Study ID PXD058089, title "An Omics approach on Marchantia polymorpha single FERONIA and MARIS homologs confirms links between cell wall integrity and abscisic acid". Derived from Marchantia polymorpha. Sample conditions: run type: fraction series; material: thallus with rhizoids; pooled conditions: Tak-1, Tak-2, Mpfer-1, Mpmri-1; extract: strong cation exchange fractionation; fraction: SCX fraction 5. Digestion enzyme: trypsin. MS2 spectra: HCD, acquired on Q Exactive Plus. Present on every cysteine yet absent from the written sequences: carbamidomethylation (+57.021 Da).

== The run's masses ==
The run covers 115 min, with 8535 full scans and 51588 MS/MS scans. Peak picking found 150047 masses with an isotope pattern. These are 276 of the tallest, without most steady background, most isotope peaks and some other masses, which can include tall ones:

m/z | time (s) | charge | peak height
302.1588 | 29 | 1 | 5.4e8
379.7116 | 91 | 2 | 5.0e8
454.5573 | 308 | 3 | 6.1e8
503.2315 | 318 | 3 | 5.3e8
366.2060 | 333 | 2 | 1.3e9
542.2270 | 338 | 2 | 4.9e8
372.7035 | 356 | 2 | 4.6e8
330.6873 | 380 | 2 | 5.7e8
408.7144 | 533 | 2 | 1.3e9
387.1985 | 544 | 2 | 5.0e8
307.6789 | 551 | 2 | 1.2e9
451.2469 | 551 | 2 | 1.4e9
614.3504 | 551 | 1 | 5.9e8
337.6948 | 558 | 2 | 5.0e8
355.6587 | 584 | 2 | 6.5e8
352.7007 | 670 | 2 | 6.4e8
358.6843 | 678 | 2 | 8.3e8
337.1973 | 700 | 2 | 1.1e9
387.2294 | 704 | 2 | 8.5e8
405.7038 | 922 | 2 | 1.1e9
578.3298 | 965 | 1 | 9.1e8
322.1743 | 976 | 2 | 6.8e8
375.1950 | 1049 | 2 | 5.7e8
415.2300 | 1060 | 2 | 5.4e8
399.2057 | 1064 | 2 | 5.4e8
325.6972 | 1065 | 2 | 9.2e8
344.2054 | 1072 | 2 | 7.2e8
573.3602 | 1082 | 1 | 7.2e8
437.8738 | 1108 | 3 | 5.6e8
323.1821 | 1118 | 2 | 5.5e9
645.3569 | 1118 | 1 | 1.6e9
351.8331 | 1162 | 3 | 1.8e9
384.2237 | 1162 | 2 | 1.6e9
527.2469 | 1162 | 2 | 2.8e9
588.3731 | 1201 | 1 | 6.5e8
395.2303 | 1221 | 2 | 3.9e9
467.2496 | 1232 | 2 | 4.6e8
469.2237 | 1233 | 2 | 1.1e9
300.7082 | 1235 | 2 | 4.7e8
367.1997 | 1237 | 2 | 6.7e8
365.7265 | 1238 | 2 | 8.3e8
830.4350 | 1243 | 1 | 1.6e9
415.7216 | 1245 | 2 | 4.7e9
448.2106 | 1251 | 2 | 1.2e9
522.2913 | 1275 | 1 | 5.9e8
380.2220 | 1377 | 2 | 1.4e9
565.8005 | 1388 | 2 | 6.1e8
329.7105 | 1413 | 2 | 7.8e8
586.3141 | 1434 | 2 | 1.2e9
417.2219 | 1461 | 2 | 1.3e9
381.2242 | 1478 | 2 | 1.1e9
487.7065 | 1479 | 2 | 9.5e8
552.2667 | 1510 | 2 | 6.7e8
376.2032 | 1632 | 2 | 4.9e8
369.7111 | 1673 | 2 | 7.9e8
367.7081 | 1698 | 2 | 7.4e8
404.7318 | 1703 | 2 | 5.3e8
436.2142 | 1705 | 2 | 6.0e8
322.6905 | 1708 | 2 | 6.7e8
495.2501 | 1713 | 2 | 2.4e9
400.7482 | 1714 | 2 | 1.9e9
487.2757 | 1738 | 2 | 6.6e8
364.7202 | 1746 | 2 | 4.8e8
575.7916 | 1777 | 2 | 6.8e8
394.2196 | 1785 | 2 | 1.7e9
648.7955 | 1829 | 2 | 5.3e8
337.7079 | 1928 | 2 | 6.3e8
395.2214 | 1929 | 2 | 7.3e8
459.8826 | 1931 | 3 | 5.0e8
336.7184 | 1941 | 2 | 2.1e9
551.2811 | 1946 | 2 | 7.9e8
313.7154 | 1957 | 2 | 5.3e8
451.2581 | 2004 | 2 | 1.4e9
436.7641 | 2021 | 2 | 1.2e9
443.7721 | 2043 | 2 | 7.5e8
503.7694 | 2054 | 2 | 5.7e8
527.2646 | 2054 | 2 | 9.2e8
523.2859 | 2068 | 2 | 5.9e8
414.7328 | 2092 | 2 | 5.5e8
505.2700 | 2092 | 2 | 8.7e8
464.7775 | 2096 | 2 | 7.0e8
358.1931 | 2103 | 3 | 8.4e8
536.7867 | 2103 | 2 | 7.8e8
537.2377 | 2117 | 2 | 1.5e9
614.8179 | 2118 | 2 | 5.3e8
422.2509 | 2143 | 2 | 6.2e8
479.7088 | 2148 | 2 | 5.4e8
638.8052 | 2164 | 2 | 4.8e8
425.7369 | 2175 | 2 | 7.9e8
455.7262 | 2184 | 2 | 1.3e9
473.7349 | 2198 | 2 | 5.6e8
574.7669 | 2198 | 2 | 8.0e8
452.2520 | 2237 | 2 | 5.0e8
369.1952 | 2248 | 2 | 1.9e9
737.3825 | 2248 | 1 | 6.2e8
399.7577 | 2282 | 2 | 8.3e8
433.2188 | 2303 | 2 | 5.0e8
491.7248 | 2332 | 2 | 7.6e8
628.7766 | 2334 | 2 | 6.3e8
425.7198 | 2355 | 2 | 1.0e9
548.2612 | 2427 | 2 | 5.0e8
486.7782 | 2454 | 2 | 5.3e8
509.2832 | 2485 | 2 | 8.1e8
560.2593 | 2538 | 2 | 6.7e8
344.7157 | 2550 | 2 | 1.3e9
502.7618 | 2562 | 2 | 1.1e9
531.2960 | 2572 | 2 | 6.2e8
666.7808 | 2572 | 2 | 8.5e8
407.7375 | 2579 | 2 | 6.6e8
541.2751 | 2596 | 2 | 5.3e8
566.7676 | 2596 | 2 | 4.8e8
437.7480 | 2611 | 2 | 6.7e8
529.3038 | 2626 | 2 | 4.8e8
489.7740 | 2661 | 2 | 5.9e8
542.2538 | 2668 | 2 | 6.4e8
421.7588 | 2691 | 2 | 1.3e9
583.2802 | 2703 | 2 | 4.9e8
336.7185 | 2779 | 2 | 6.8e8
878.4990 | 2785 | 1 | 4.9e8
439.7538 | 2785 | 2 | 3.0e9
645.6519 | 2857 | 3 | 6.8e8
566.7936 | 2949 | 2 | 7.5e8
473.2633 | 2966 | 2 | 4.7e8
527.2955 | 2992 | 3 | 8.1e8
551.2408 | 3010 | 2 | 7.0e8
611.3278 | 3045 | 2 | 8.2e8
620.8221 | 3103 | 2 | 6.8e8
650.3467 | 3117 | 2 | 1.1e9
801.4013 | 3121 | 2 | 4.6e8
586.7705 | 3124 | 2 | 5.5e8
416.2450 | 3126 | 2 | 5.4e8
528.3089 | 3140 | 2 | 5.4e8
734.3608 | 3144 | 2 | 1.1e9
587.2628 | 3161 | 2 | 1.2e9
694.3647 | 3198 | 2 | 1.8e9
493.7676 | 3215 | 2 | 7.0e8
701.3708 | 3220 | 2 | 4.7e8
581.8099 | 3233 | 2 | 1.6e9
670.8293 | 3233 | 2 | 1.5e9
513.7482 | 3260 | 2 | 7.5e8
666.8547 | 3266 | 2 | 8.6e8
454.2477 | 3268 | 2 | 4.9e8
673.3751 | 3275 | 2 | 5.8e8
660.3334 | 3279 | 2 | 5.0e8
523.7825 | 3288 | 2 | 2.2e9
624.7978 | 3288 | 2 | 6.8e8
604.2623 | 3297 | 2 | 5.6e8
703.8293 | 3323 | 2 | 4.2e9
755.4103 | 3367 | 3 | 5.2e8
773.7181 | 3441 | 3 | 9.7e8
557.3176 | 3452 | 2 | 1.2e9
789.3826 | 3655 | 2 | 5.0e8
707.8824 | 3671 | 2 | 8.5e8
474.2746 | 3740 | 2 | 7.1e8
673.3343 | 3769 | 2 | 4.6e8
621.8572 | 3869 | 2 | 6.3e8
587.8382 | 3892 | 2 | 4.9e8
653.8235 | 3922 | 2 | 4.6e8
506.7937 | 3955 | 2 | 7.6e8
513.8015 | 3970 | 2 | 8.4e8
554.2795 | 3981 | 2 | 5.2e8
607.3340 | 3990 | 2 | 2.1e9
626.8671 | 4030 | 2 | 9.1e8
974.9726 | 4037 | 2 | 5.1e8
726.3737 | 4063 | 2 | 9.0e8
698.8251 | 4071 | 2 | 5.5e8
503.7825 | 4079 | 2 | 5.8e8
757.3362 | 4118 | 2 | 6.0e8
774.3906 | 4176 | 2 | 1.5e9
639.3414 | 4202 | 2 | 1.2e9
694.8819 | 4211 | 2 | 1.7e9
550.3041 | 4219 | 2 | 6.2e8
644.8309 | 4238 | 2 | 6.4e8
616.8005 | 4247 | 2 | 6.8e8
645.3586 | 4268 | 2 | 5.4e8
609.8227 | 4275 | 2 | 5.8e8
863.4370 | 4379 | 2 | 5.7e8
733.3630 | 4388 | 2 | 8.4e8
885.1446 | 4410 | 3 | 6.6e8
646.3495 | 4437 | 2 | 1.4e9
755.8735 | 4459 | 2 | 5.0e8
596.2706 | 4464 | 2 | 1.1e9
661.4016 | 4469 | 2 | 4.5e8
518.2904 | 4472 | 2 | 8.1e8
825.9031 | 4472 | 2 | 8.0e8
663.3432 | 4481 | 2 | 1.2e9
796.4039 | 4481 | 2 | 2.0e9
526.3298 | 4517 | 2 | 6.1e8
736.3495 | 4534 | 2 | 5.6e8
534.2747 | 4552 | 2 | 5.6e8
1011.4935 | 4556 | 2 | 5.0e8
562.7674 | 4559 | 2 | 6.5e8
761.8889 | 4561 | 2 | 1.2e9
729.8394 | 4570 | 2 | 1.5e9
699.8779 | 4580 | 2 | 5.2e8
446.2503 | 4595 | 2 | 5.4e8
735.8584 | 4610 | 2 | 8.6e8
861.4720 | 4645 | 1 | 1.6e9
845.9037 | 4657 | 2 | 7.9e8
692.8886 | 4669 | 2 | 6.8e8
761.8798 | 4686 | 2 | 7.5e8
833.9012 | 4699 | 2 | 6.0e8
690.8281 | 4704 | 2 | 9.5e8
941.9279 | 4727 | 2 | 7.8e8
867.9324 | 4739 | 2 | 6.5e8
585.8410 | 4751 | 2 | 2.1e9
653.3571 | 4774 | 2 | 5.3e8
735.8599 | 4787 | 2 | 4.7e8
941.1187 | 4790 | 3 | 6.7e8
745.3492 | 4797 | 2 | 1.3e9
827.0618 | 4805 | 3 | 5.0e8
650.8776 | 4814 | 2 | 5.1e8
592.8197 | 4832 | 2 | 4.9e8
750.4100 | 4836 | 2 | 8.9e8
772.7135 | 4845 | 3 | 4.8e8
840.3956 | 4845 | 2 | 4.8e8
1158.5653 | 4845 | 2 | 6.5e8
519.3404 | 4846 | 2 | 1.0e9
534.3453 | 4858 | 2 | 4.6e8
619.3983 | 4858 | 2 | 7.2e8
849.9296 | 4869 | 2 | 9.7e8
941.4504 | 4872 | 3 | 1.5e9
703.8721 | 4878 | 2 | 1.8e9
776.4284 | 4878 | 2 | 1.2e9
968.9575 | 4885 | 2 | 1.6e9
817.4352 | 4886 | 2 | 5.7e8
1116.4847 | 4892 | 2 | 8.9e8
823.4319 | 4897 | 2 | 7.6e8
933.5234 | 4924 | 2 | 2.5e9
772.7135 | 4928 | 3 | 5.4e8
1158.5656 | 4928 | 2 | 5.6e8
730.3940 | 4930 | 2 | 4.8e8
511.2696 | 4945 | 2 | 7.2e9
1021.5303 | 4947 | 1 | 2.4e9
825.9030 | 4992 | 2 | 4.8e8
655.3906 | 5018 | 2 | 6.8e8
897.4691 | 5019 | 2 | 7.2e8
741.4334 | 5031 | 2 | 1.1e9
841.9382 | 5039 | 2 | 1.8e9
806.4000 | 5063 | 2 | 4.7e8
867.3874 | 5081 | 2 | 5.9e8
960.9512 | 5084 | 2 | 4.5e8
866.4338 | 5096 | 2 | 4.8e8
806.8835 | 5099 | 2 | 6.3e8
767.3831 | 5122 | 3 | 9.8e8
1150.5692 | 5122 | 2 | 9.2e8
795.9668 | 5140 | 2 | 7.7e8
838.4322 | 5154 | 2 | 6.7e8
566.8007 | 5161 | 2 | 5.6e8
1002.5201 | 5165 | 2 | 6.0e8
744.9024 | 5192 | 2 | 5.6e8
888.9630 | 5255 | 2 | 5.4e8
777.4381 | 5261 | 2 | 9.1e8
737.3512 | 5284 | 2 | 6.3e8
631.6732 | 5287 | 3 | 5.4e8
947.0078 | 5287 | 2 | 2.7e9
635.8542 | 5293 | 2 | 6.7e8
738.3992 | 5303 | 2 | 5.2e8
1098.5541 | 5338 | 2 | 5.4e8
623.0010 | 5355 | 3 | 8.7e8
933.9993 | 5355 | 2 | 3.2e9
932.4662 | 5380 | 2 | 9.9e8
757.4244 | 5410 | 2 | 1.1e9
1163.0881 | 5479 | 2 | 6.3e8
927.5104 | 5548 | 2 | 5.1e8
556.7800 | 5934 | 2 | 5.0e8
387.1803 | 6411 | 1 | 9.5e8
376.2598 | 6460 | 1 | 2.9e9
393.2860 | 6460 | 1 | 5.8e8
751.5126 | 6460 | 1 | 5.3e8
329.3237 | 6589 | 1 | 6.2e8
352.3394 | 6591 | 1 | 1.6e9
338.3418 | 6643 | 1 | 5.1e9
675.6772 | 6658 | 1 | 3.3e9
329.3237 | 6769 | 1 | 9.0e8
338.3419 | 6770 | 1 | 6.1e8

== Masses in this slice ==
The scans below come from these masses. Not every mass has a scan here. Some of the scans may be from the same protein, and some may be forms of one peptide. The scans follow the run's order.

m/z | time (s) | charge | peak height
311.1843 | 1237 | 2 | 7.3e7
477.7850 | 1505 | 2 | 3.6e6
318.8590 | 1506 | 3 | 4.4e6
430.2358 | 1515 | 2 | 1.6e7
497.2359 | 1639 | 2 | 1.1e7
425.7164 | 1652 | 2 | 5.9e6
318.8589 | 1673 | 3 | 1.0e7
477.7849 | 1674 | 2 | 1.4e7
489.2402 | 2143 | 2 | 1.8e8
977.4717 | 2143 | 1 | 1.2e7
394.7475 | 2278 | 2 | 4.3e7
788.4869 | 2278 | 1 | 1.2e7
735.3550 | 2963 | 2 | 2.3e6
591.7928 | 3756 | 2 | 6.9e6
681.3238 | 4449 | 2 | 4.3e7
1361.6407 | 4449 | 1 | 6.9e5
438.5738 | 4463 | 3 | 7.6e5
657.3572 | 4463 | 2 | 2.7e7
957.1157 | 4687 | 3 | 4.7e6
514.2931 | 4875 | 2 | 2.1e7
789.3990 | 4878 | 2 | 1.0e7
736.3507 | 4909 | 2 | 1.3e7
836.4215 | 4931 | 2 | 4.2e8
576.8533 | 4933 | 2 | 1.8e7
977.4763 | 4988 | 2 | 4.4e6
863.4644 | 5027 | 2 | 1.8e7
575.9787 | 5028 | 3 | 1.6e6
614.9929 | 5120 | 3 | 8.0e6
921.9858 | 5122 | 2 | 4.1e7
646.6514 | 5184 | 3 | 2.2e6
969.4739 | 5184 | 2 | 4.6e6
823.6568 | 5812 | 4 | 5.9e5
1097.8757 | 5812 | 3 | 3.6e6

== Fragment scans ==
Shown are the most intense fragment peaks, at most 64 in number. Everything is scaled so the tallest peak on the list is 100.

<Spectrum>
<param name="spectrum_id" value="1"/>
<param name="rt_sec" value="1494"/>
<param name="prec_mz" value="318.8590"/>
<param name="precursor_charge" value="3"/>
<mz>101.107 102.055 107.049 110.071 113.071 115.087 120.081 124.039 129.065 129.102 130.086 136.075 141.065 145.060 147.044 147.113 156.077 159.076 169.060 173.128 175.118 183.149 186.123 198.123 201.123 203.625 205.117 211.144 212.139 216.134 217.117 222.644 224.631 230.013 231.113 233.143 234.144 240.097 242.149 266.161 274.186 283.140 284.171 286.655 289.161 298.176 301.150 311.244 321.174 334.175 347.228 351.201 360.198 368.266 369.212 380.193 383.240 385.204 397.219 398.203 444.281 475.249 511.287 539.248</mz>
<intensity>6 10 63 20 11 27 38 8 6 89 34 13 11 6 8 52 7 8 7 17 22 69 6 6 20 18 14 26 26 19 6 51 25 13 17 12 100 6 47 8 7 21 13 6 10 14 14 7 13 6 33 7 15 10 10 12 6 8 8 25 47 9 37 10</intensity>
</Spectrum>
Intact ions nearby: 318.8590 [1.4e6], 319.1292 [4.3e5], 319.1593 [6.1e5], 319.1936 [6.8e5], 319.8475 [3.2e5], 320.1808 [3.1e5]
Suggested sequence: N[Deamidated]GKPIPISK (firm, 98%)
Peaks accounted for:
147.113  y1
234.144  y2
347.228  y3
444.281  y4
222.644  y4 2+
301.150  b3
398.203  b4
511.287  b5
129.102  y1-H2O
130.086  y1-NH3
216.134  y2-H2O
217.117  y2-NH3
283.140  b3-H2O
380.193  b4-H2O
145.060  a2
298.176  int PIS
101.107  imm(K)

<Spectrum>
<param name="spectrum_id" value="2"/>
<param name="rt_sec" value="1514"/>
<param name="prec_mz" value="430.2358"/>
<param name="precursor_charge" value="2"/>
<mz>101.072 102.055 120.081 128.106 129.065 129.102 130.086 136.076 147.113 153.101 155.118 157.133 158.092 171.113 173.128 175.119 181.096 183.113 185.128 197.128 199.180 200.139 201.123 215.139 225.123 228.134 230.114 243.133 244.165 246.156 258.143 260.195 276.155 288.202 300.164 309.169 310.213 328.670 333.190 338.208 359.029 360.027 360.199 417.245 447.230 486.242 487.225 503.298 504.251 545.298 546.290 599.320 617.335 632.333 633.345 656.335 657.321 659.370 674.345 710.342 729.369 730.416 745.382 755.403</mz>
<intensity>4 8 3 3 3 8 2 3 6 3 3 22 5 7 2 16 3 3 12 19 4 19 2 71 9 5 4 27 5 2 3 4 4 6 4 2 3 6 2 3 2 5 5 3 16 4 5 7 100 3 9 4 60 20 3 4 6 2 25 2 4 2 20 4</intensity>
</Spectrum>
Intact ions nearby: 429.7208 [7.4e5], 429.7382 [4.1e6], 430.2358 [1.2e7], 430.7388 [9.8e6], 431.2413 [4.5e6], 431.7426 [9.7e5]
Suggested sequence: ELLGSNAR (firm, 99%)
Peaks accounted for:
175.119  y1
246.156  y2
360.199  y3
447.230  y4
504.251  y5
617.335  y6
309.169  y6 2+
730.416  y7
243.133  b2
158.092  y1-NH3
486.242  y5-H2O
487.225  y5-NH3
599.320  y6-H2O
300.164  y6-H2O 2+
225.123  b2-H2O
338.208  b3-H2O
102.055  a1
215.139  a2
171.113  int LG
258.143  int LGS

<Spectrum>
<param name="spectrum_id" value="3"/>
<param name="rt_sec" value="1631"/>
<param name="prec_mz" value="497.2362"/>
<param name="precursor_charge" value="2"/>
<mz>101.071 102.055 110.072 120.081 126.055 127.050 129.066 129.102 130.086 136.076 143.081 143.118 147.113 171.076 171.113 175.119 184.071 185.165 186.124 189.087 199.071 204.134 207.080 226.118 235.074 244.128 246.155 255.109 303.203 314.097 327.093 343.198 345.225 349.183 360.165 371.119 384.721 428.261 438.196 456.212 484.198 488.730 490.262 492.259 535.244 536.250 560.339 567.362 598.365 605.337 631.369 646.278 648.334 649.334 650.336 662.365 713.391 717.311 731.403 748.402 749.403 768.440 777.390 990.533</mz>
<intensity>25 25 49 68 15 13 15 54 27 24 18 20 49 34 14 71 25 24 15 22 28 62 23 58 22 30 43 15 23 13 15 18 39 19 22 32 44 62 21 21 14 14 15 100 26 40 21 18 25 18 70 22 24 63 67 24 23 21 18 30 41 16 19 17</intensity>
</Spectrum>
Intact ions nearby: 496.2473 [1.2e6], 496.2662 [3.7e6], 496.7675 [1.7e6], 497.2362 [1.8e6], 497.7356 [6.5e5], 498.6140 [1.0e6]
Suggested sequence: ESDGIM[Oxidation]VAR (firm, 99%)
Peaks accounted for:
175.119  y1
246.155  y2
345.225  y3
492.259  y4
605.337  y5
662.365  y6
777.390  y7
428.261  y4-CH4SO
598.365  y6-CH4SO
713.391  y7-CH4SO
199.071  b2-H2O
314.097  b3-H2O
371.119  b4-H2O
484.198  b5-H2O
102.055  a1
189.087  a2
Another precursor seems to contribute: GSVVIADSSR [z=2] - b3 244.128, b4 343.198, y3 349.183, y5 535.244, y6 648.334

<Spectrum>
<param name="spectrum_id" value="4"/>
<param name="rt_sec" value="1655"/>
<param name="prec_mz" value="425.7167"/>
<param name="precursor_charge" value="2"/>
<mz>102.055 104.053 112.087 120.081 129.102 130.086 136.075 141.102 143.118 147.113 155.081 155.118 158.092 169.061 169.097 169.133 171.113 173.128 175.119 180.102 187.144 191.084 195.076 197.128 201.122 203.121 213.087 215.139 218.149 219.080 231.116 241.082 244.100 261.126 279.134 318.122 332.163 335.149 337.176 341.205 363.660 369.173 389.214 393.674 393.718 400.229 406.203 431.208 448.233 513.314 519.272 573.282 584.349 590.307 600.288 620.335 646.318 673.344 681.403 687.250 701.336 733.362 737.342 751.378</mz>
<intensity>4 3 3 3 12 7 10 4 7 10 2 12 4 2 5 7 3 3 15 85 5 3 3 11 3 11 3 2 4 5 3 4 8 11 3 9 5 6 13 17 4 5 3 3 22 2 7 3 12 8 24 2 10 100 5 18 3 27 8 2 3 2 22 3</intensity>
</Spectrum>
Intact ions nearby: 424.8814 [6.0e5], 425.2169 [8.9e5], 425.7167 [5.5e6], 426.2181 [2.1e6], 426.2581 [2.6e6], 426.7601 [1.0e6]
Suggested sequence: IM[Oxidation]AAICR (firm, 99%)
Peaks accounted for:
175.119  y1
335.149  y2
448.233  y3
519.272  y4
590.307  y5
737.342  y6
369.173  y6 2+
261.126  b2
332.163  b3
158.092  y1-NH3
318.122  y2-NH3
431.208  y3-NH3
573.282  y5-NH3
673.344  y6-CH4SO
337.176  y6-CH4SO 2+
197.128  b2-CH4SO
393.718  parent-CH4SO 2+
104.053  imm(M)
112.087  imm(R-NH3)
Another precursor seems to contribute: VAPAIQPR [z=2] - b2 171.113, y3 400.229, y4 513.314, y5 584.349, y6 681.403

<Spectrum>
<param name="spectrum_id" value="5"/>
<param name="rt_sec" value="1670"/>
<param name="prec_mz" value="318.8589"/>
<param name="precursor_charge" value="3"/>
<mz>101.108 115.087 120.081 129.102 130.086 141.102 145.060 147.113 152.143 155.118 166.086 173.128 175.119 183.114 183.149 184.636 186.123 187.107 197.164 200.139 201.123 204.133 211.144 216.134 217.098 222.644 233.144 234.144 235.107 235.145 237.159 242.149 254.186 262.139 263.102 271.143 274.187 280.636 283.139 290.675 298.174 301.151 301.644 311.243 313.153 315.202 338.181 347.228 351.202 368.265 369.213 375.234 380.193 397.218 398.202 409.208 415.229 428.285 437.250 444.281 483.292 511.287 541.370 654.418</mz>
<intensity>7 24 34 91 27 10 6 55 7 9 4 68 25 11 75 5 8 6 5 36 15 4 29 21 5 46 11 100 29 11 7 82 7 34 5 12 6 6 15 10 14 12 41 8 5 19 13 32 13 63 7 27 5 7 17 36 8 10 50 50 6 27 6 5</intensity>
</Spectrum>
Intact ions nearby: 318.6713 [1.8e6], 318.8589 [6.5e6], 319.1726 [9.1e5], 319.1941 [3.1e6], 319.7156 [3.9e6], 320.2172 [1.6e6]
Same precursor as scan 1, but 3 min later. Recurring here: scan 1's b3, b4, b5, y1, y2, y3, y4 and y4 2+.
Suggested sequence: N[Deamidated]GKPIPISK (firm, 98%)
Peaks accounted for:
147.113  y1
234.144  y2
347.228  y3
444.281  y4
222.644  y4 2+
654.418  y6
301.151  b3
398.202  b4
511.287  b5
129.102  y1-H2O
130.086  y1-NH3
216.134  y2-H2O
283.139  b3-H2O
380.193  b4-H2O
145.060  a2
483.292  a5
298.174  int PIS
101.108  imm(K)
235.145  y2 isotope

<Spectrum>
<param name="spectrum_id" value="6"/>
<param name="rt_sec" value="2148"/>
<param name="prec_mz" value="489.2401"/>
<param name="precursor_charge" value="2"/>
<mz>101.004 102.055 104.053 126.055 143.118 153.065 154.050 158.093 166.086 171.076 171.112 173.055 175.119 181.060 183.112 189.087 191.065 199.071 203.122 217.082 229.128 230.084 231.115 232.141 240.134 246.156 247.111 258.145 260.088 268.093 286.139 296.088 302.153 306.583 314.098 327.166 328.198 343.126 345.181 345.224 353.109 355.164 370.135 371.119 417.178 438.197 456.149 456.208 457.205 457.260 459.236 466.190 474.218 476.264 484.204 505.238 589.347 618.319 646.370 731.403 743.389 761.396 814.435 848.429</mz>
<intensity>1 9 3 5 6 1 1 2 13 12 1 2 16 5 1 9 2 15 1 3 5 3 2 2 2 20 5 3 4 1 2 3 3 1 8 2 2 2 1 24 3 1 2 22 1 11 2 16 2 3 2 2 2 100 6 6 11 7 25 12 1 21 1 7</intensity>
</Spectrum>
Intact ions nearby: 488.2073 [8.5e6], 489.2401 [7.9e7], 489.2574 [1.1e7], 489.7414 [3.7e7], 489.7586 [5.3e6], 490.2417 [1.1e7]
Relative to scan 3, the neutral mass is about 15.99 Da lighter. Shared peaks include scan 3's y1, y2 and y3. Moved by the same mass: scan 3's y4 to 476.264, y5 to 589.347, y6 to 646.370, y7 to 761.396.
Suggested sequence: ESDGIMVAR (firm, 99%)
Peaks accounted for:
175.119  y1
246.156  y2
345.224  y3
476.264  y4
589.347  y5
646.370  y6
761.396  y7
848.429  y8
217.082  b2
158.093  y1-NH3
229.128  y2-NH3
328.198  y3-NH3
459.236  y4-NH3
743.389  y7-H2O
199.071  b2-H2O
314.098  b3-H2O
371.119  b4-H2O
484.204  b5-H2O
102.055  a1
189.087  a2
143.118  int GI-CO
171.112  int GI
173.055  int DG
203.122  int MV-CO
231.115  int MV
260.088  int SDG
286.139  int DGI
302.153  int GIM
417.178  int DGIM
104.053  imm(M)

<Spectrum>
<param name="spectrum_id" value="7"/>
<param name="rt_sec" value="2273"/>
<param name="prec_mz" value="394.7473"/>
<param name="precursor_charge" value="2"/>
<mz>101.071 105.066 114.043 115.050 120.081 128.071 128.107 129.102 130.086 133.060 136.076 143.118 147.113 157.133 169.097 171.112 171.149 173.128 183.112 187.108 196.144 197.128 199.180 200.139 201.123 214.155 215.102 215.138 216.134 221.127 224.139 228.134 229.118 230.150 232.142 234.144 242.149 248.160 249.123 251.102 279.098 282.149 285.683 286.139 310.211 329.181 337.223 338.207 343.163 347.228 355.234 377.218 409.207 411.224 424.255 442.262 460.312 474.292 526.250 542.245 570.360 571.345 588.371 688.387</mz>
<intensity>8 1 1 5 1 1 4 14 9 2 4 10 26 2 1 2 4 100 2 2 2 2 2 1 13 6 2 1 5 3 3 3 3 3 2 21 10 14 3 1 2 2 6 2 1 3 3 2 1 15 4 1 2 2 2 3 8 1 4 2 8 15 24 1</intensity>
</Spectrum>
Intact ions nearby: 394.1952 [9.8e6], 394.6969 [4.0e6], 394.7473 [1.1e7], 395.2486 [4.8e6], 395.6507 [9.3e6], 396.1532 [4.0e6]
Suggested sequence: SIQIISK (firm, 99%)
Peaks accounted for:
147.113  y1
234.144  y2
347.228  y3
460.312  y4
588.371  y5
201.123  b2
329.181  b3
442.262  b4
129.102  y1-H2O
130.086  y1-NH3
216.134  y2-H2O
570.360  y5-H2O
571.345  y5-NH3
285.683  y5-H2O 2+
183.112  b2-H2O
424.255  b4-H2O
173.128  a2
214.155  int IQ-CO
242.149  int IQ
355.234  int IQI
101.071  imm(Q)

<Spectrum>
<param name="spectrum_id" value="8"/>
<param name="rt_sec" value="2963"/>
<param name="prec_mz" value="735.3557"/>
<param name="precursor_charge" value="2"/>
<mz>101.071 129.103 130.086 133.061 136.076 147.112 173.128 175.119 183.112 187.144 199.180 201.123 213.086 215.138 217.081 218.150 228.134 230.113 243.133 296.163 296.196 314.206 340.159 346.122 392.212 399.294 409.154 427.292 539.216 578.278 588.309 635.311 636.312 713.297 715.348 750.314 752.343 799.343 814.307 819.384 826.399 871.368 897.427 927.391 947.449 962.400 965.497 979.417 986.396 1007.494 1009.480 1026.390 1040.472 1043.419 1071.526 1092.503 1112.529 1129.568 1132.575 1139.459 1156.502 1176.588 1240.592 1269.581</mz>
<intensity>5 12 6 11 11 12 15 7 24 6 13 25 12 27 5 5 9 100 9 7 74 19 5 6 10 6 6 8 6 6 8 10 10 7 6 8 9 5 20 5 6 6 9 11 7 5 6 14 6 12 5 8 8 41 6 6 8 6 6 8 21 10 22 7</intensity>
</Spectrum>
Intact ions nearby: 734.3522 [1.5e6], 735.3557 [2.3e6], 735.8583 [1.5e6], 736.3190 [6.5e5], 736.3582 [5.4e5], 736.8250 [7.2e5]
Suggested sequence: VTLLGDSAHAM[Oxidation]QPN (firm, 98%)
Peaks accounted for:
133.061  y1
230.113  y2
713.297  y6
871.368  y8
986.396  y9
1043.419  y10
1156.502  y11
1269.581  y12
201.123  b2
314.206  b3
427.292  b4
965.497  b10
1112.529  b11
1240.592  b12
213.086  y2-NH3
340.159  y3-H2O
979.417  y10-CH4SO
1026.390  y10-NH3
1092.503  y11-CH4SO
183.112  b2-H2O
296.196  b3-H2O
173.128  a2
399.294  a4
187.144  int TL-CO
215.138  int TL
101.071  imm(Q)

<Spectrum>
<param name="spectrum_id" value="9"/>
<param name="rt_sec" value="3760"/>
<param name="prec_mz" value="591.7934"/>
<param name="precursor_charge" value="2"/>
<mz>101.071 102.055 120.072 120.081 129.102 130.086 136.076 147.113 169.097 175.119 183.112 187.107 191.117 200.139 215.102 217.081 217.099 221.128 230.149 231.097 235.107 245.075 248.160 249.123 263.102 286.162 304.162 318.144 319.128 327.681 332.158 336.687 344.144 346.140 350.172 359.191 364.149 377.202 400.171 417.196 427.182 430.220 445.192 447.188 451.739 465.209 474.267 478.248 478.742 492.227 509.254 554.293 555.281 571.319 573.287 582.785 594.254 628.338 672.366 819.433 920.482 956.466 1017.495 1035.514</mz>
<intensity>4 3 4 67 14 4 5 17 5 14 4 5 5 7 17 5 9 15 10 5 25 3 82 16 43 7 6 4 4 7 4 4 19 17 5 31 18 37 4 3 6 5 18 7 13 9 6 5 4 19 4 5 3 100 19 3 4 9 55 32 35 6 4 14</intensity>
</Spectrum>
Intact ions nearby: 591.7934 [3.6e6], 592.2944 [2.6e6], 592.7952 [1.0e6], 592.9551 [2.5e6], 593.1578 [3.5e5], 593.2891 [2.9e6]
Suggested sequence: FDTFTPAVER (firm, 99%)
Peaks accounted for:
175.119  y1
304.162  y2
474.267  y4
571.319  y5
286.162  y5 2+
672.366  y6
336.687  y6 2+
819.433  y7
920.482  y8
1035.514  y9
263.102  b2
364.149  b3
554.293  y5-NH3
327.681  y6-H2O 2+
451.739  y8-H2O 2+
1017.495  y9-H2O
509.254  y9-H2O 2+
346.140  b3-H2O
594.254  b5-H2O
235.107  a2
582.785  parent-H2O 2+
169.097  int PA
217.081  int DT
221.128  int TF-CO
249.123  int TF
332.158  int TFT-H2O
350.172  int TFT
102.055  imm(E)
120.081  imm(F)

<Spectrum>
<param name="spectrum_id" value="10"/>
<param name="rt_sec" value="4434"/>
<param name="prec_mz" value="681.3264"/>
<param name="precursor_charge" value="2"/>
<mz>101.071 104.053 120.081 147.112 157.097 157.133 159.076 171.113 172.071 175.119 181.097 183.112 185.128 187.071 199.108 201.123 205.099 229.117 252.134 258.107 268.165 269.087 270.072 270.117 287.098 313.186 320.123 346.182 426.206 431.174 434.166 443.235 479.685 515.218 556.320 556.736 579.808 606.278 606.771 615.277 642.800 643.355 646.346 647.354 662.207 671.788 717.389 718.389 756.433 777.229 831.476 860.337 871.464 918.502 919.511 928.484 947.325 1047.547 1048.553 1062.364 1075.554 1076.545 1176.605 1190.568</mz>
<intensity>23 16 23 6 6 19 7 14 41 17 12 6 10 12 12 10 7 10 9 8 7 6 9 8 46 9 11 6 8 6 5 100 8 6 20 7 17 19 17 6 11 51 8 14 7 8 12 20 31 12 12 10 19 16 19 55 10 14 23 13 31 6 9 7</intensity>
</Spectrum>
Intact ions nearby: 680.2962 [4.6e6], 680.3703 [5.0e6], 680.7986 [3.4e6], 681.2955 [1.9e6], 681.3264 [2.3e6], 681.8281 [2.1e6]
Suggested sequence: NGDFGDLSLPGNR (firm, 99%)
Peaks accounted for:
175.119  y1
346.182  y3
443.235  y4
556.320  y5
643.355  y6
756.433  y7
871.464  y8
928.484  y9
1075.554  y10
1190.568  y11
172.071  b2
287.098  b3
434.166  b4
426.206  y4-NH3
269.087  b3-H2O
270.072  b3-NH3
183.112  int LS-H2O
201.123  int LS
229.117  int DL
268.165  int LPG
320.123  int GDF
120.081  imm(F)

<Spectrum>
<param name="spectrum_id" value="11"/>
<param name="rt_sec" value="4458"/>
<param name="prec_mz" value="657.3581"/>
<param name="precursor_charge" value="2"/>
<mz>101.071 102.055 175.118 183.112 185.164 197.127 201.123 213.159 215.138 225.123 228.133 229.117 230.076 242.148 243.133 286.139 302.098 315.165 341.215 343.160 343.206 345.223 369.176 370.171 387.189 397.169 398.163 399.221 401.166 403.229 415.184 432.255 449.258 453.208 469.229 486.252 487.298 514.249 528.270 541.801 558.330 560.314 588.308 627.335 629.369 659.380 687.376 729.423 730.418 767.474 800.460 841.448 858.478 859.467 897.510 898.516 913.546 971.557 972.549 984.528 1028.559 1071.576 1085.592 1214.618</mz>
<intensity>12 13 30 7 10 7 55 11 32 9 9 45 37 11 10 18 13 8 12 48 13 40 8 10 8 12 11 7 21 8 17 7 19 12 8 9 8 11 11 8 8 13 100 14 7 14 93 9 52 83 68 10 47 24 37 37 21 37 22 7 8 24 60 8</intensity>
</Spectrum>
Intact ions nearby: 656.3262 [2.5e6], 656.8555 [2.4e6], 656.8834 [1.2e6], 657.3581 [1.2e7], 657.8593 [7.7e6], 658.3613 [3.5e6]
Suggested sequence: VEGDLLVGADGIR (firm, 99%)
Peaks accounted for:
175.118  y1
345.223  y3
588.308  y6
687.376  y7
800.460  y8
913.546  y9
1085.592  y11
229.117  b2
286.139  b3
401.166  b4
514.249  b5
627.335  b6
201.123  a2
486.252  a5
228.133  int VGA
302.098  int EGD
343.160  int VGAD
399.221  int GDLL
415.184  int EGDL
102.055  imm(E)
Another precursor seems to contribute: VLQLETAAGAAIR [z=2] - b2 213.159, b3 341.215, y5 487.298, y6 558.330, y7 629.369, y8 730.418, y10 972.549

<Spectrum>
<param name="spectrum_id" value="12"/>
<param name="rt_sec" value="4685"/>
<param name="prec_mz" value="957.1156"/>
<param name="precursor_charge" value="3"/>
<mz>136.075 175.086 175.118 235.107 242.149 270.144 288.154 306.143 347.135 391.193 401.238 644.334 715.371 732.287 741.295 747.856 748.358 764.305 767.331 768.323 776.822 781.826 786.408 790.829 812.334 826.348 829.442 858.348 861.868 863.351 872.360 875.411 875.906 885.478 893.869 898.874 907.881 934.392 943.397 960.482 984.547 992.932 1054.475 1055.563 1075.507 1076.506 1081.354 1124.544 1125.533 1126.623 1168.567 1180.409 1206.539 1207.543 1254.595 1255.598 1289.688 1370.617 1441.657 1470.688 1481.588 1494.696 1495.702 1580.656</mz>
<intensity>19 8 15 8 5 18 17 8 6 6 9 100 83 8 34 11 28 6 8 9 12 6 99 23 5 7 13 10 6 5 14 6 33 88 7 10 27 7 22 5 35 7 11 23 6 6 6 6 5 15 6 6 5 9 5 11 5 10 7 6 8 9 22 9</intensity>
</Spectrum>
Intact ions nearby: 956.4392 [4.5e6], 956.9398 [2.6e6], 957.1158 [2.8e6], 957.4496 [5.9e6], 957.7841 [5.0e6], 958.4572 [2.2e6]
Suggested sequence: STVLGCEECKDSDVYAAVVAAPGVSER (firm, 99%)
Peaks accounted for:
175.118  y1
391.193  y3
644.334  y6
715.371  y7
786.408  y8
885.478  y9
984.547  y10
1126.623  y12
1289.688  y13
1206.539  y22 2+
288.154  b3
401.238  b4
1481.588  b13
741.295  b13 2+
1580.656  b14
790.829  b14 2+
872.360  b15 2+
907.881  b16 2+
943.397  b17 2+
992.932  b18 2+
270.144  b3-H2O
732.287  b13-H2O 2+
781.826  b14-H2O 2+
863.351  b15-H2O 2+
898.874  b16-H2O 2+
934.392  b17-H2O 2+
235.107  int YA
242.149  int AAV
306.143  int YAA
136.075  imm(Y)

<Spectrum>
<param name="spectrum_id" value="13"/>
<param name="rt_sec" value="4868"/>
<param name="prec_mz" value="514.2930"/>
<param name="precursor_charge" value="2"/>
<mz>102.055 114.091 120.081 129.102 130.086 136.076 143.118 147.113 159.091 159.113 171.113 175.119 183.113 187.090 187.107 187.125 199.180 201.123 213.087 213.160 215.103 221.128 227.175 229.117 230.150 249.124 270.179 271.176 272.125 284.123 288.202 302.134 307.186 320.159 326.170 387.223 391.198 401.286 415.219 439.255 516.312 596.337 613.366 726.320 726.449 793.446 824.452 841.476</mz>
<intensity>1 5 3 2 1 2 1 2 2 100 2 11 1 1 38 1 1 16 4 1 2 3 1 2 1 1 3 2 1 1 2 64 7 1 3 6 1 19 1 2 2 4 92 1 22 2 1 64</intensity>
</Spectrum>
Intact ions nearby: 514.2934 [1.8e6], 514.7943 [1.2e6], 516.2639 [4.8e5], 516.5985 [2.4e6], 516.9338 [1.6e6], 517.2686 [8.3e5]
Suggested sequence: SVDIPDILR (firm, 99%)
Peaks accounted for:
175.119  y1
288.202  y2
401.286  y3
516.312  y4
613.366  y5
307.186  y5 2+
726.449  y6
841.476  y7
187.107  b2
302.134  b3
415.219  b4
271.176  y2-NH3
596.337  y5-NH3
824.452  y7-NH3
284.123  b3-H2O
159.113  a2
387.223  a4
199.180  int IL-CO
201.123  int DI-CO
213.087  int PD
215.103  int VD
227.175  int IL
229.117  int DI
326.170  int DIP
439.255  int IPDI

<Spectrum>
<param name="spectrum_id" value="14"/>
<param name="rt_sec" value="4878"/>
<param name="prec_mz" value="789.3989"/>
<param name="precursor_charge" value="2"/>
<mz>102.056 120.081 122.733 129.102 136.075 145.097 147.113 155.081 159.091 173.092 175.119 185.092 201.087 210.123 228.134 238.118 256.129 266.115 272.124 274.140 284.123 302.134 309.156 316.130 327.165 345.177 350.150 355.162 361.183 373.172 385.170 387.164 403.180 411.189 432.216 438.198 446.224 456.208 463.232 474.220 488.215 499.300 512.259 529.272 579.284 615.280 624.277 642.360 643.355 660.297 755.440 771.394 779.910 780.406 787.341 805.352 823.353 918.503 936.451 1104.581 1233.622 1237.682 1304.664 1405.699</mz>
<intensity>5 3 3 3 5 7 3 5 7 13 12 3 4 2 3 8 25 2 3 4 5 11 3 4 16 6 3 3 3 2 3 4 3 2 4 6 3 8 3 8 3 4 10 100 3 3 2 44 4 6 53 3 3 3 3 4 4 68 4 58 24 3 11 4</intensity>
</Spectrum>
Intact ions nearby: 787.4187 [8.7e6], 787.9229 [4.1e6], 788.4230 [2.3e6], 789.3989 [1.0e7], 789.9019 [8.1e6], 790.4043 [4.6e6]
Suggested sequence: ATTAEWYLLPAGER (firm, 99%)
Peaks accounted for:
175.119  y1
361.183  y3
432.216  y4
529.272  y5
642.360  y6
755.440  y7
918.503  y8
1104.581  y9
1233.622  y10
1304.664  y11
1405.699  y12
173.092  b2
274.140  b3
345.177  b4
474.220  b5
660.297  b6
823.353  b7
936.451  b8
155.081  b2-H2O
256.129  b3-H2O
327.165  b4-H2O
456.208  b5-H2O
805.352  b7-H2O
145.097  a2
446.224  a5
780.406  parent-H2O 2+
201.087  int AE
284.123  int TAE-H2O
302.134  int TAE
316.130  int EW
350.150  int WY
355.162  int PAGE
387.164  int AEW
403.180  int TTAE
463.232  int WYL
488.215  int TAEW
102.056  imm(E)
136.075  imm(Y)
159.091  imm(W)

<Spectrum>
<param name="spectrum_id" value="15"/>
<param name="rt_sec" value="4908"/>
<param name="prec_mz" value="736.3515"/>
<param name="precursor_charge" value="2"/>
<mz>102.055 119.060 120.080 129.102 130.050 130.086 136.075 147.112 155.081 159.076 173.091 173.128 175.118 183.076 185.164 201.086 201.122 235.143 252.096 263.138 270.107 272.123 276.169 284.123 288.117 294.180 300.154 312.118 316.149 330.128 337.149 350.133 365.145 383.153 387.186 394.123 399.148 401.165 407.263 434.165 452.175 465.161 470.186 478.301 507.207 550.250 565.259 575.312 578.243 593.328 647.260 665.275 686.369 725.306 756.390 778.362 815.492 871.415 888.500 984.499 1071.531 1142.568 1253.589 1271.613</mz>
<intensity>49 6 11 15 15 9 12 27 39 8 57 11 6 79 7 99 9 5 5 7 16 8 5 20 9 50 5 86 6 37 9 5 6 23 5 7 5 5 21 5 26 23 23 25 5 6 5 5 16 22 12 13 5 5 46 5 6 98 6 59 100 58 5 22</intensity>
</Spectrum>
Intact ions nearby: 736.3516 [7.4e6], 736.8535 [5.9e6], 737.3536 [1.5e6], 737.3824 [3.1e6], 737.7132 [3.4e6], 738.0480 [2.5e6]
Suggested sequence: EAEASLDYDAIFK (firm, 99%)
Peaks accounted for:
147.112  y1
294.180  y2
407.263  y3
478.301  y4
593.328  y5
756.390  y6
871.415  y7
984.499  y8
1071.531  y9
1142.568  y10
1271.613  y11
201.086  b2
330.128  b3
401.165  b4
129.102  y1-H2O
130.086  y1-NH3
276.169  y2-H2O
575.312  y5-H2O
1253.589  y11-H2O
183.076  b2-H2O
312.118  b3-H2O
383.153  b4-H2O
470.186  b5-H2O
102.055  a1
173.091  a2
159.076  int AS
173.128  int SL-CO
201.122  int SL
270.107  int EAS-H2O
272.123  int AEA
288.117  int EAS
300.154  int DAI
316.149  int SLD
350.133  int YDA
387.186  int ASLD
394.123  int DYD
465.161  int DYDA
507.207  int LDYD
120.080  imm(F)
136.075  imm(Y)

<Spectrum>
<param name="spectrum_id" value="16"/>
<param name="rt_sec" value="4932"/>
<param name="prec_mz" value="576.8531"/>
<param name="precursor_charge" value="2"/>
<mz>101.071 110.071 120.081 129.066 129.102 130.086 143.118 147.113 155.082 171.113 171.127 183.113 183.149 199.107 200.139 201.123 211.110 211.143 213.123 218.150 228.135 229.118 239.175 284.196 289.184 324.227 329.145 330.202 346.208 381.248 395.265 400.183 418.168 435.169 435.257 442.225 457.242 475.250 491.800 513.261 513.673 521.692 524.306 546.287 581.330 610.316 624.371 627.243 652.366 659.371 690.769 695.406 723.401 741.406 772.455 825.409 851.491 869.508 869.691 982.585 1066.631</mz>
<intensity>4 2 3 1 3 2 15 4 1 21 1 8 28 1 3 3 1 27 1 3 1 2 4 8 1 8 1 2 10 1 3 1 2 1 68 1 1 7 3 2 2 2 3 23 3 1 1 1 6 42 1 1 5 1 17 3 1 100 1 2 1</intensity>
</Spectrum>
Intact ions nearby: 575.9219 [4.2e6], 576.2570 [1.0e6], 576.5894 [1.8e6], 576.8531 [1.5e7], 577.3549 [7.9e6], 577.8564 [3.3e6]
Suggested sequence: GLIPLLAEGAAK (firm, 99%)
Peaks accounted for:
147.113  y1
218.150  y2
289.184  y3
346.208  y4
475.250  y5
546.287  y6
659.371  y7
772.455  y8
869.508  y9
435.257  y9 2+
982.585  y10
491.800  y10 2+
171.113  b2
284.196  b3
381.248  b4
129.102  y1-H2O
130.086  y1-NH3
200.139  y2-H2O
201.123  y2-NH3
457.242  y5-H2O
851.491  y9-H2O
143.118  a2
101.071  int GA-CO
129.066  int GA
183.149  int IP-CO
211.143  int IP
324.227  int LIP
329.145  int AEGA
395.265  int PLLA
524.306  int PLLAE
581.330  int PLLAEG

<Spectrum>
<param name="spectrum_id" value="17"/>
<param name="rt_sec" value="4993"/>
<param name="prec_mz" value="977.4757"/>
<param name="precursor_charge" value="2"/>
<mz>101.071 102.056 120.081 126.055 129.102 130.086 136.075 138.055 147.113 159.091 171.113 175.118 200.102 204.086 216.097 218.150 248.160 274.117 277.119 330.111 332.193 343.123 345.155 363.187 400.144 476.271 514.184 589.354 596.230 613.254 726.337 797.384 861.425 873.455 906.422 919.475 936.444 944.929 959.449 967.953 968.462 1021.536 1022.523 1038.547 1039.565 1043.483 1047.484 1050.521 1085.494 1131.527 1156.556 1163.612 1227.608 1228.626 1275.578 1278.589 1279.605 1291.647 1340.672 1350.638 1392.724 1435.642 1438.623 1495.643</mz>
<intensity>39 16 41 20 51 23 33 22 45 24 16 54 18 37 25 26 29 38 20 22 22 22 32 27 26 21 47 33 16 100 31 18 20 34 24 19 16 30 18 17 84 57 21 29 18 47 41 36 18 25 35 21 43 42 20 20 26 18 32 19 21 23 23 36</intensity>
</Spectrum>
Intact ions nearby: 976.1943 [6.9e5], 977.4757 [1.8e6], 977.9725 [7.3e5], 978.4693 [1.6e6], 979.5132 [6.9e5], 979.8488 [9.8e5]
Suggested sequence: QAM[Oxidation]TNTQIMCAVLLDTK (firm, 99%)
Peaks accounted for:
147.113  y1
248.160  y2
363.187  y3
476.271  y4
589.354  y5
1050.521  y9
1163.612  y10
1392.724  y12
200.102  b2
129.102  y1-H2O
130.086  y1-NH3
330.111  b3-NH3
101.071  a1
968.462  parent-H2O 2+

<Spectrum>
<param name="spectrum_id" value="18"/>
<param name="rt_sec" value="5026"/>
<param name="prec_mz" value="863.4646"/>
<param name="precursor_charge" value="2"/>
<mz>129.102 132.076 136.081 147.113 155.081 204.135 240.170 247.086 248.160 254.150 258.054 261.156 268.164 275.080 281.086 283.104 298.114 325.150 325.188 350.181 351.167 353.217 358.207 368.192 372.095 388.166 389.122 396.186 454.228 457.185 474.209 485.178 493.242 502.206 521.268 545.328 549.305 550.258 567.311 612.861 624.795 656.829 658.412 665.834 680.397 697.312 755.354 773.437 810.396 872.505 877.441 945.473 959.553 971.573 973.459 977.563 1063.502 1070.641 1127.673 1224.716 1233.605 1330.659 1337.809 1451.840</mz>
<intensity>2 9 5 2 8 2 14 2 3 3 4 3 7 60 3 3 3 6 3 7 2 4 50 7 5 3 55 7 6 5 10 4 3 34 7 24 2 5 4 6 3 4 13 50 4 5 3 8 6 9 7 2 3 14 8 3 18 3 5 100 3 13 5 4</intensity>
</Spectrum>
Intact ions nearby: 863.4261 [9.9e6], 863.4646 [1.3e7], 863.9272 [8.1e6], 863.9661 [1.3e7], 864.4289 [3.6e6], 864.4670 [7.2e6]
Suggested sequence: NCNLPGVVVDLPTVTK (firm, 99%)
Peaks accounted for:
147.113  y1
248.160  y2
545.328  y5
658.412  y6
773.437  y7
872.505  y8
971.573  y9
1070.641  y10
1127.673  y11
1224.716  y12
612.861  y12 2+
1337.809  y13
1451.840  y14
275.080  b2
389.122  b3
502.206  b4
755.354  b7
129.102  y1-H2O
258.054  b2-NH3
372.095  b3-NH3
485.178  b4-NH3
247.086  a2
474.209  a4
155.081  int PG
254.150  int PGV
268.164  int LPG
325.188  int NLP
353.217  int PGVV
388.166  int CNL
567.311  int PGVVVD

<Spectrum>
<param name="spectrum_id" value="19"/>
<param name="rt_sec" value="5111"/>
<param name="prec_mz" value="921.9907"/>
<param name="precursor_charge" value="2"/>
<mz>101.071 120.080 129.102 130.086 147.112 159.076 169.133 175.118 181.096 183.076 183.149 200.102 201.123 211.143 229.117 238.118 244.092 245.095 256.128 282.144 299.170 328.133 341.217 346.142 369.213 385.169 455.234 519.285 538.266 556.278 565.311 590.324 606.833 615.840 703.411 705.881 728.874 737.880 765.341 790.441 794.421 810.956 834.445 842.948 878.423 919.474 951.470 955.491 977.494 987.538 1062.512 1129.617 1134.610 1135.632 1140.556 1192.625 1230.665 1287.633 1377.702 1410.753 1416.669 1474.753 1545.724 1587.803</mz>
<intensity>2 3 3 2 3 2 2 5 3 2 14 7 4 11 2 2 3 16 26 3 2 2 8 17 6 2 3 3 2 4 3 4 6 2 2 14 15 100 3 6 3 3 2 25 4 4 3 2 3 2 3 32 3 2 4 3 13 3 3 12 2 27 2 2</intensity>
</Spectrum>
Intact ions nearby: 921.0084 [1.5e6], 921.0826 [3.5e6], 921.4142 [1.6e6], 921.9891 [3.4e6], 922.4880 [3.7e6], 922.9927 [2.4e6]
Suggested sequence: SAPLPM[Oxidation]TPLESLASSAVR (good, 90%)
Peaks accounted for:
175.118  y1
519.285  y5
590.324  y6
703.411  y7
790.441  y8
919.474  y9
1129.617  y11
565.311  y11 2+
1230.665  y12
615.840  y12 2+
1377.702  y13
1474.753  y14
737.880  y14 2+
794.421  y15 2+
842.948  y16 2+
159.076  b2
256.128  b3
369.213  b4
1140.556  b11
606.833  y12-H2O 2+
1410.753  y14-CH4SO
705.881  y14-CH4SO 2+
728.874  y14-H2O 2+
238.118  b3-H2O
341.217  a4
183.149  int PL-CO
201.123  int SL
211.143  int PL
245.095  int PM[Oxidation]
328.133  int PM[Oxidation]T-H2O
346.142  int PM[Oxidation]T
455.234  int PLPM[Oxidation]
556.278  int PLPM[Oxidation]T

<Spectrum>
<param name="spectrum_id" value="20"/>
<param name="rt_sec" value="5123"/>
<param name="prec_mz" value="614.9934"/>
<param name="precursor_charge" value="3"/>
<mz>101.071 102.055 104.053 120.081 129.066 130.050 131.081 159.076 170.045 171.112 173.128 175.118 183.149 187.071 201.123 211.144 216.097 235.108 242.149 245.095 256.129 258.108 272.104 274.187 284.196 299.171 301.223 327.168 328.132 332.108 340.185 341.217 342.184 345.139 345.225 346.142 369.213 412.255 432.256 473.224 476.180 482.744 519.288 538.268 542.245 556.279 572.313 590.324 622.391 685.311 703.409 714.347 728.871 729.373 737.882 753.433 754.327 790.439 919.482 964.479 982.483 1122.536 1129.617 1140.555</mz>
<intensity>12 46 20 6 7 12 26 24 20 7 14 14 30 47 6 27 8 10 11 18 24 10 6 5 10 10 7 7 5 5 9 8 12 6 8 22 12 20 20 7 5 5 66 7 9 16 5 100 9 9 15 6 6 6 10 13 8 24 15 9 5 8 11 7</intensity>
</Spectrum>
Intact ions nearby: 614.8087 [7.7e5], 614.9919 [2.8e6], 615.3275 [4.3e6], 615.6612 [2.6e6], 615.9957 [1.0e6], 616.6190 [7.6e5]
Same neutral mass as scan 19, at another charge and at about the same time. Shared peaks include that scan's y1, y5, y6, y7, y8, y9, y11 and y14 2+.
Suggested sequence: SAPLPM[Oxidation]TPLESLASSAVR (firm, 99%)
Peaks accounted for:
175.118  y1
274.187  y2
345.225  y3
432.256  y4
519.288  y5
590.324  y6
703.409  y7
790.439  y8
919.482  y9
1129.617  y11
737.882  y14 2+
159.076  b2
256.129  b3
369.213  b4
714.347  b7
1140.555  b11
572.313  y6-H2O
728.871  y14-H2O 2+
729.373  y14-NH3 2+
131.081  a2
341.217  a4
171.112  int AV
173.128  int SL-CO
183.149  int PL-CO
201.123  int SL
211.144  int PL
245.095  int PM[Oxidation]
328.132  int PM[Oxidation]T-H2O
340.185  int PLE
346.142  int PM[Oxidation]T
556.279  int PLPM[Oxidation]T
102.055  imm(E)
104.053  imm(M)

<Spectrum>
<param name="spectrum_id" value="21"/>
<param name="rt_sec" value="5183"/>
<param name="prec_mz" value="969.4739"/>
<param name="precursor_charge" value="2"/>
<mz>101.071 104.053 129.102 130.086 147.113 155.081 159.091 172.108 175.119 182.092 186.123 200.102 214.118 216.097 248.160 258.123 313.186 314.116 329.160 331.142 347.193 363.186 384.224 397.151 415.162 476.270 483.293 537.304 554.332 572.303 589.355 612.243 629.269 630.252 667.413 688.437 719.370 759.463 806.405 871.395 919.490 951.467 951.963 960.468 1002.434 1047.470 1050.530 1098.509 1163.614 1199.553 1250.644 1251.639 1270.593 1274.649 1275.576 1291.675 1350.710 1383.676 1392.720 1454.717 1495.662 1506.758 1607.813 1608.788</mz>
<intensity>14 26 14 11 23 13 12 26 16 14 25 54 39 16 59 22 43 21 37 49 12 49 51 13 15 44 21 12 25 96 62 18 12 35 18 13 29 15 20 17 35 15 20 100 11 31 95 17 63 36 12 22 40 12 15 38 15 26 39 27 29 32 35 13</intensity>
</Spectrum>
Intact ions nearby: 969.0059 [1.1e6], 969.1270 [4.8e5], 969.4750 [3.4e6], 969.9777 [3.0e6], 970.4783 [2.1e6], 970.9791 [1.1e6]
Relative to scan 17, this peptide measures about 16.00 Da lighter. The peaks in common include that scan's y1, y2, y3, y4, y5, y9, y10 and y12.
Suggested sequence: QAMTNTQIMCAVLLDTK (firm, 99%)
Peaks accounted for:
147.113  y1
248.160  y2
363.186  y3
476.270  y4
589.355  y5
759.463  y7
919.490  y8
1050.530  y9
1163.614  y10
1291.675  y11
1392.720  y12
1506.758  y13
1607.813  y14
200.102  b2
331.142  b3
129.102  y1-H2O
130.086  y1-NH3
1274.649  y11-NH3
182.092  b2-H2O
314.116  b3-NH3
415.162  b4-NH3
629.269  b6-H2O
630.252  b6-NH3
871.395  b8-NH3
1002.434  b9-NH3
101.071  a1
172.108  a2
960.468  parent-H2O 2+
216.097  int TN
104.053  imm(M)
Another precursor seems to contribute: NVVAVALATEYSFPQAEK [z=2] - b2 214.118, b3 313.186, y3 347.193, b4 384.224, b5 483.293, b6 554.332, y5 572.303, b7 667.413, y6 719.370, y7 806.405, y9 1098.509, y10 1199.553, y11 1270.593, y12 1383.676, y13 1454.717

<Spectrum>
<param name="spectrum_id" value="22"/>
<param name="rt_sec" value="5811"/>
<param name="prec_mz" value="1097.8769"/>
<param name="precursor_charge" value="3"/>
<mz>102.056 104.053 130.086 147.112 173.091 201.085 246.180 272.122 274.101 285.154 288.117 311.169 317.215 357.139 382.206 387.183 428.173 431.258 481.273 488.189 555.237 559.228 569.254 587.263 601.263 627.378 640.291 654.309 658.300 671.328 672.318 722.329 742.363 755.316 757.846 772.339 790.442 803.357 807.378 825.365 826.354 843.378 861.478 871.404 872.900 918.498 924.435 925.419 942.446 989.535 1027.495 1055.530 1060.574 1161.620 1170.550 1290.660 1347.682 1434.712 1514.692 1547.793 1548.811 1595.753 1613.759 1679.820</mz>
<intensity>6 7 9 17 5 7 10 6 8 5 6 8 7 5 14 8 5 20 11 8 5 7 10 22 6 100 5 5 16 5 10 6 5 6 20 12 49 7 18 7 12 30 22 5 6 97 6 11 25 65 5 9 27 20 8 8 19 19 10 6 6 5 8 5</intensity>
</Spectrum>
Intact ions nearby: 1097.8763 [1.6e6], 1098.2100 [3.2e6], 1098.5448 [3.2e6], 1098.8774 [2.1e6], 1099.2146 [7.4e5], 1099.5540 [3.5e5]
Suggested sequence: AEATDVANAVLDGTDAVMLSGETAAGAYPVNAVK (firm, 99%)
Peaks accounted for:
147.112  y1
246.180  y2
317.215  y3
431.258  y4
627.378  y6
790.442  y7
861.478  y8
918.498  y9
989.535  y10
1060.574  y11
1161.620  y12
1290.660  y13
1347.682  y14
1434.712  y15
1547.793  y16
201.085  b2
272.122  b3
587.263  b6
658.300  b7
772.339  b8
843.378  b9
942.446  b10
1055.530  b11
1170.550  b12
1514.692  b16
1613.759  b17
130.086  y1-NH3
569.254  b6-H2O
640.291  b7-H2O
755.316  b8-NH3
825.365  b9-H2O
826.354  b9-NH3
924.435  b10-H2O
925.419  b10-NH3
1595.753  b17-H2O
173.091  a2
274.101  int DGT
285.154  int VAN
288.117  int ATD
311.169  int PVN
382.206  int PVNA
387.183  int ATDV
481.273  int PVNAV
102.056  imm(E)
104.053  imm(M)

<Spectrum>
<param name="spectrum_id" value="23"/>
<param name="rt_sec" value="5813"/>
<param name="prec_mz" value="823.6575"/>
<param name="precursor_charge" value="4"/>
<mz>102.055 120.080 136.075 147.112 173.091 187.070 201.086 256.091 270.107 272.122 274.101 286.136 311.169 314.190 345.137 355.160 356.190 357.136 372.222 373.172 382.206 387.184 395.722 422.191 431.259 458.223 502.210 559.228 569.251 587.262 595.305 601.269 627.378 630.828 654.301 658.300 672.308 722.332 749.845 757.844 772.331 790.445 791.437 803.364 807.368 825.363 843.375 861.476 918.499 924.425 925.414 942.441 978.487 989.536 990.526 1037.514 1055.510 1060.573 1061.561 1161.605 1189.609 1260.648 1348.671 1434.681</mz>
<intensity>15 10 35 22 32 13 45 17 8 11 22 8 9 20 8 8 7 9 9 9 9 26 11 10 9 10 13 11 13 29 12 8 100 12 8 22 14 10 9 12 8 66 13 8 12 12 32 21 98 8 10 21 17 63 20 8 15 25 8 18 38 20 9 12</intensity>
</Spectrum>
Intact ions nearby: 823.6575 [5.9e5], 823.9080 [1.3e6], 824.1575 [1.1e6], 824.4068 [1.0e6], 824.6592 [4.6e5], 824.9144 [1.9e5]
The same neutral mass as scan 22, in a different charge state and at about the same time. Recurring here: that scan's y1, y4, y6, y7, y8, y9, y10 and y11.
Suggested sequence: AEATDVANAVLDGTDAVMLSGETAAGAYPVNAVK (firm, 99%)
Peaks accounted for:
147.112  y1
431.259  y4
627.378  y6
314.190  y6 2+
790.445  y7
395.722  y7 2+
861.476  y8
918.499  y9
989.536  y10
1060.573  y11
201.086  b2
272.122  b3
373.172  b4
587.262  b6
658.300  b7
843.375  b9
942.441  b10
355.160  b4-H2O
569.251  b6-H2O
825.363  b9-H2O
925.414  b10-NH3
1037.514  b11-H2O
173.091  a2
187.070  int DA
256.091  int DGT-H2O
274.101  int DGT
286.136  int DVA
311.169  int PVN
345.137  int GTDA
356.190  int VANA
382.206  int PVNA
387.184  int ATDV
102.055  imm(E)
136.075  imm(Y)

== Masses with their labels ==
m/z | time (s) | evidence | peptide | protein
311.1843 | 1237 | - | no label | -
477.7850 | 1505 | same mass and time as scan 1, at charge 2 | N[Deamidated]GKPIPISK | Pyruvate kinase (A0A176W228)
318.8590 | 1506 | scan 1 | N[Deamidated]GKPIPISK | Pyruvate kinase (A0A176W228)
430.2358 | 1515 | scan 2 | ELLGSNAR | Pyruvate kinase (A0A176W228)
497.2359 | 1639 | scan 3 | ESDGIM[Oxidation]VAR | Pyruvate kinase (A0A176W228)
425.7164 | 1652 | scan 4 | IM[Oxidation]AAICR | Pyruvate kinase (A0A176W228)
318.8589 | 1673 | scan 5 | N[Deamidated]GKPIPISK | Pyruvate kinase (A0A176W228)
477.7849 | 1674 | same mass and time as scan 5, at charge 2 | N[Deamidated]GKPIPISK | Pyruvate kinase (A0A176W228)
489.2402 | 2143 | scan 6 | ESDGIMVAR | Pyruvate kinase (A0A176W228)
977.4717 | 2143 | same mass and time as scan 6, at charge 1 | ESDGIMVAR | Pyruvate kinase (A0A176W228)
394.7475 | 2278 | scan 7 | SIQIISK | Pyruvate kinase (A0A176W228)
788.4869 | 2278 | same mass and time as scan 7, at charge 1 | SIQIISK | Pyruvate kinase (A0A176W228)
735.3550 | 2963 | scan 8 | VTLLGDSAHAM[Oxidation]QPN | Zeaxanthin epoxidase, chloroplastic (A0A176VND1)
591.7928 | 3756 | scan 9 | FDTFTPAVER | Zeaxanthin epoxidase, chloroplastic (A0A176VND1)
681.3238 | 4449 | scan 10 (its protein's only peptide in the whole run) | NGDFGDLSLPGNR | Synergin gamma C-terminal domain-containing protein (A0AAF6B8G2) (rests on one peptide)
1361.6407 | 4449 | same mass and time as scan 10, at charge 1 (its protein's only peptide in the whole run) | NGDFGDLSLPGNR | Synergin gamma C-terminal domain-containing protein (A0AAF6B8G2) (rests on one peptide)
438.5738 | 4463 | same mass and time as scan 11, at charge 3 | VEGDLLVGADGIR | Zeaxanthin epoxidase, chloroplastic (A0A176VND1)
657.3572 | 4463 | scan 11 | VEGDLLVGADGIR | Zeaxanthin epoxidase, chloroplastic (A0A176VND1)
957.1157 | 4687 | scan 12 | STVLGCEECKDSDVYAAVVAAPGVSER | Zeaxanthin epoxidase, chloroplastic (A0A176VND1)
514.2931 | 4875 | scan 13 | SVDIPDILR | Zeaxanthin epoxidase, chloroplastic (A0A176VND1)
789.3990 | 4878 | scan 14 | ATTAEWYLLPAGER | Zeaxanthin epoxidase, chloroplastic (A0A176VND1)
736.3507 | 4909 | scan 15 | EAEASLDYDAIFK | Pyruvate kinase (A0A176W228)
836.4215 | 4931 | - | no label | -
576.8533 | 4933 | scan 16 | GLIPLLAEGAAK | Pyruvate kinase (A0A176W228)
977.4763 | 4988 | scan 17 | QAM[Oxidation]TNTQIMCAVLLDTK | Pyruvate kinase (A0A176W228)
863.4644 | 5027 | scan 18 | NCNLPGVVVDLPTVTK | Pyruvate kinase (A0A176W228)
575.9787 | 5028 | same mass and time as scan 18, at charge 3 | NCNLPGVVVDLPTVTK | Pyruvate kinase (A0A176W228)
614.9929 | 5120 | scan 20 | SAPLPM[Oxidation]TPLESLASSAVR | Pyruvate kinase (A0A176W228)
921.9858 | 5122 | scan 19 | SAPLPM[Oxidation]TPLESLASSAVR | Pyruvate kinase (A0A176W228)
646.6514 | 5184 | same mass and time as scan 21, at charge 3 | QAMTNTQIMCAVLLDTK | Pyruvate kinase (A0A176W228)
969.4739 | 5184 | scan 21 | QAMTNTQIMCAVLLDTK | Pyruvate kinase (A0A176W228)
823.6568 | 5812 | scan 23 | AEATDVANAVLDGTDAVMLSGETAAGAYPVNAVK | Pyruvate kinase (A0A176W228)
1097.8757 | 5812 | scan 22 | AEATDVANAVLDGTDAVMLSGETAAGAYPVNAVK | Pyruvate kinase (A0A176W228)

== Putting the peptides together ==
- Scans 1, 2, 3, 4, 5, 6, 7, 15, 16, 17, 18, 19, 20, 21, 22 and 23: 11 peptides of Pyruvate kinase (AXG93_626s1010, A0A176W228). These scans cover residues 213-229, 240-248, 320-335, 369-383, 399-407, 456-509, 514-531 and 594-605 of its 653 residues.
- Scans 8, 9, 11, 12, 13 and 14: 6 peptides of Zeaxanthin epoxidase, chloroplastic (AXG93_2381s1240, A0A176VND1). These scans cover residues 212-221, 273-285, 407-420, 449-457, 564-577 and 601-627 of its 707 residues.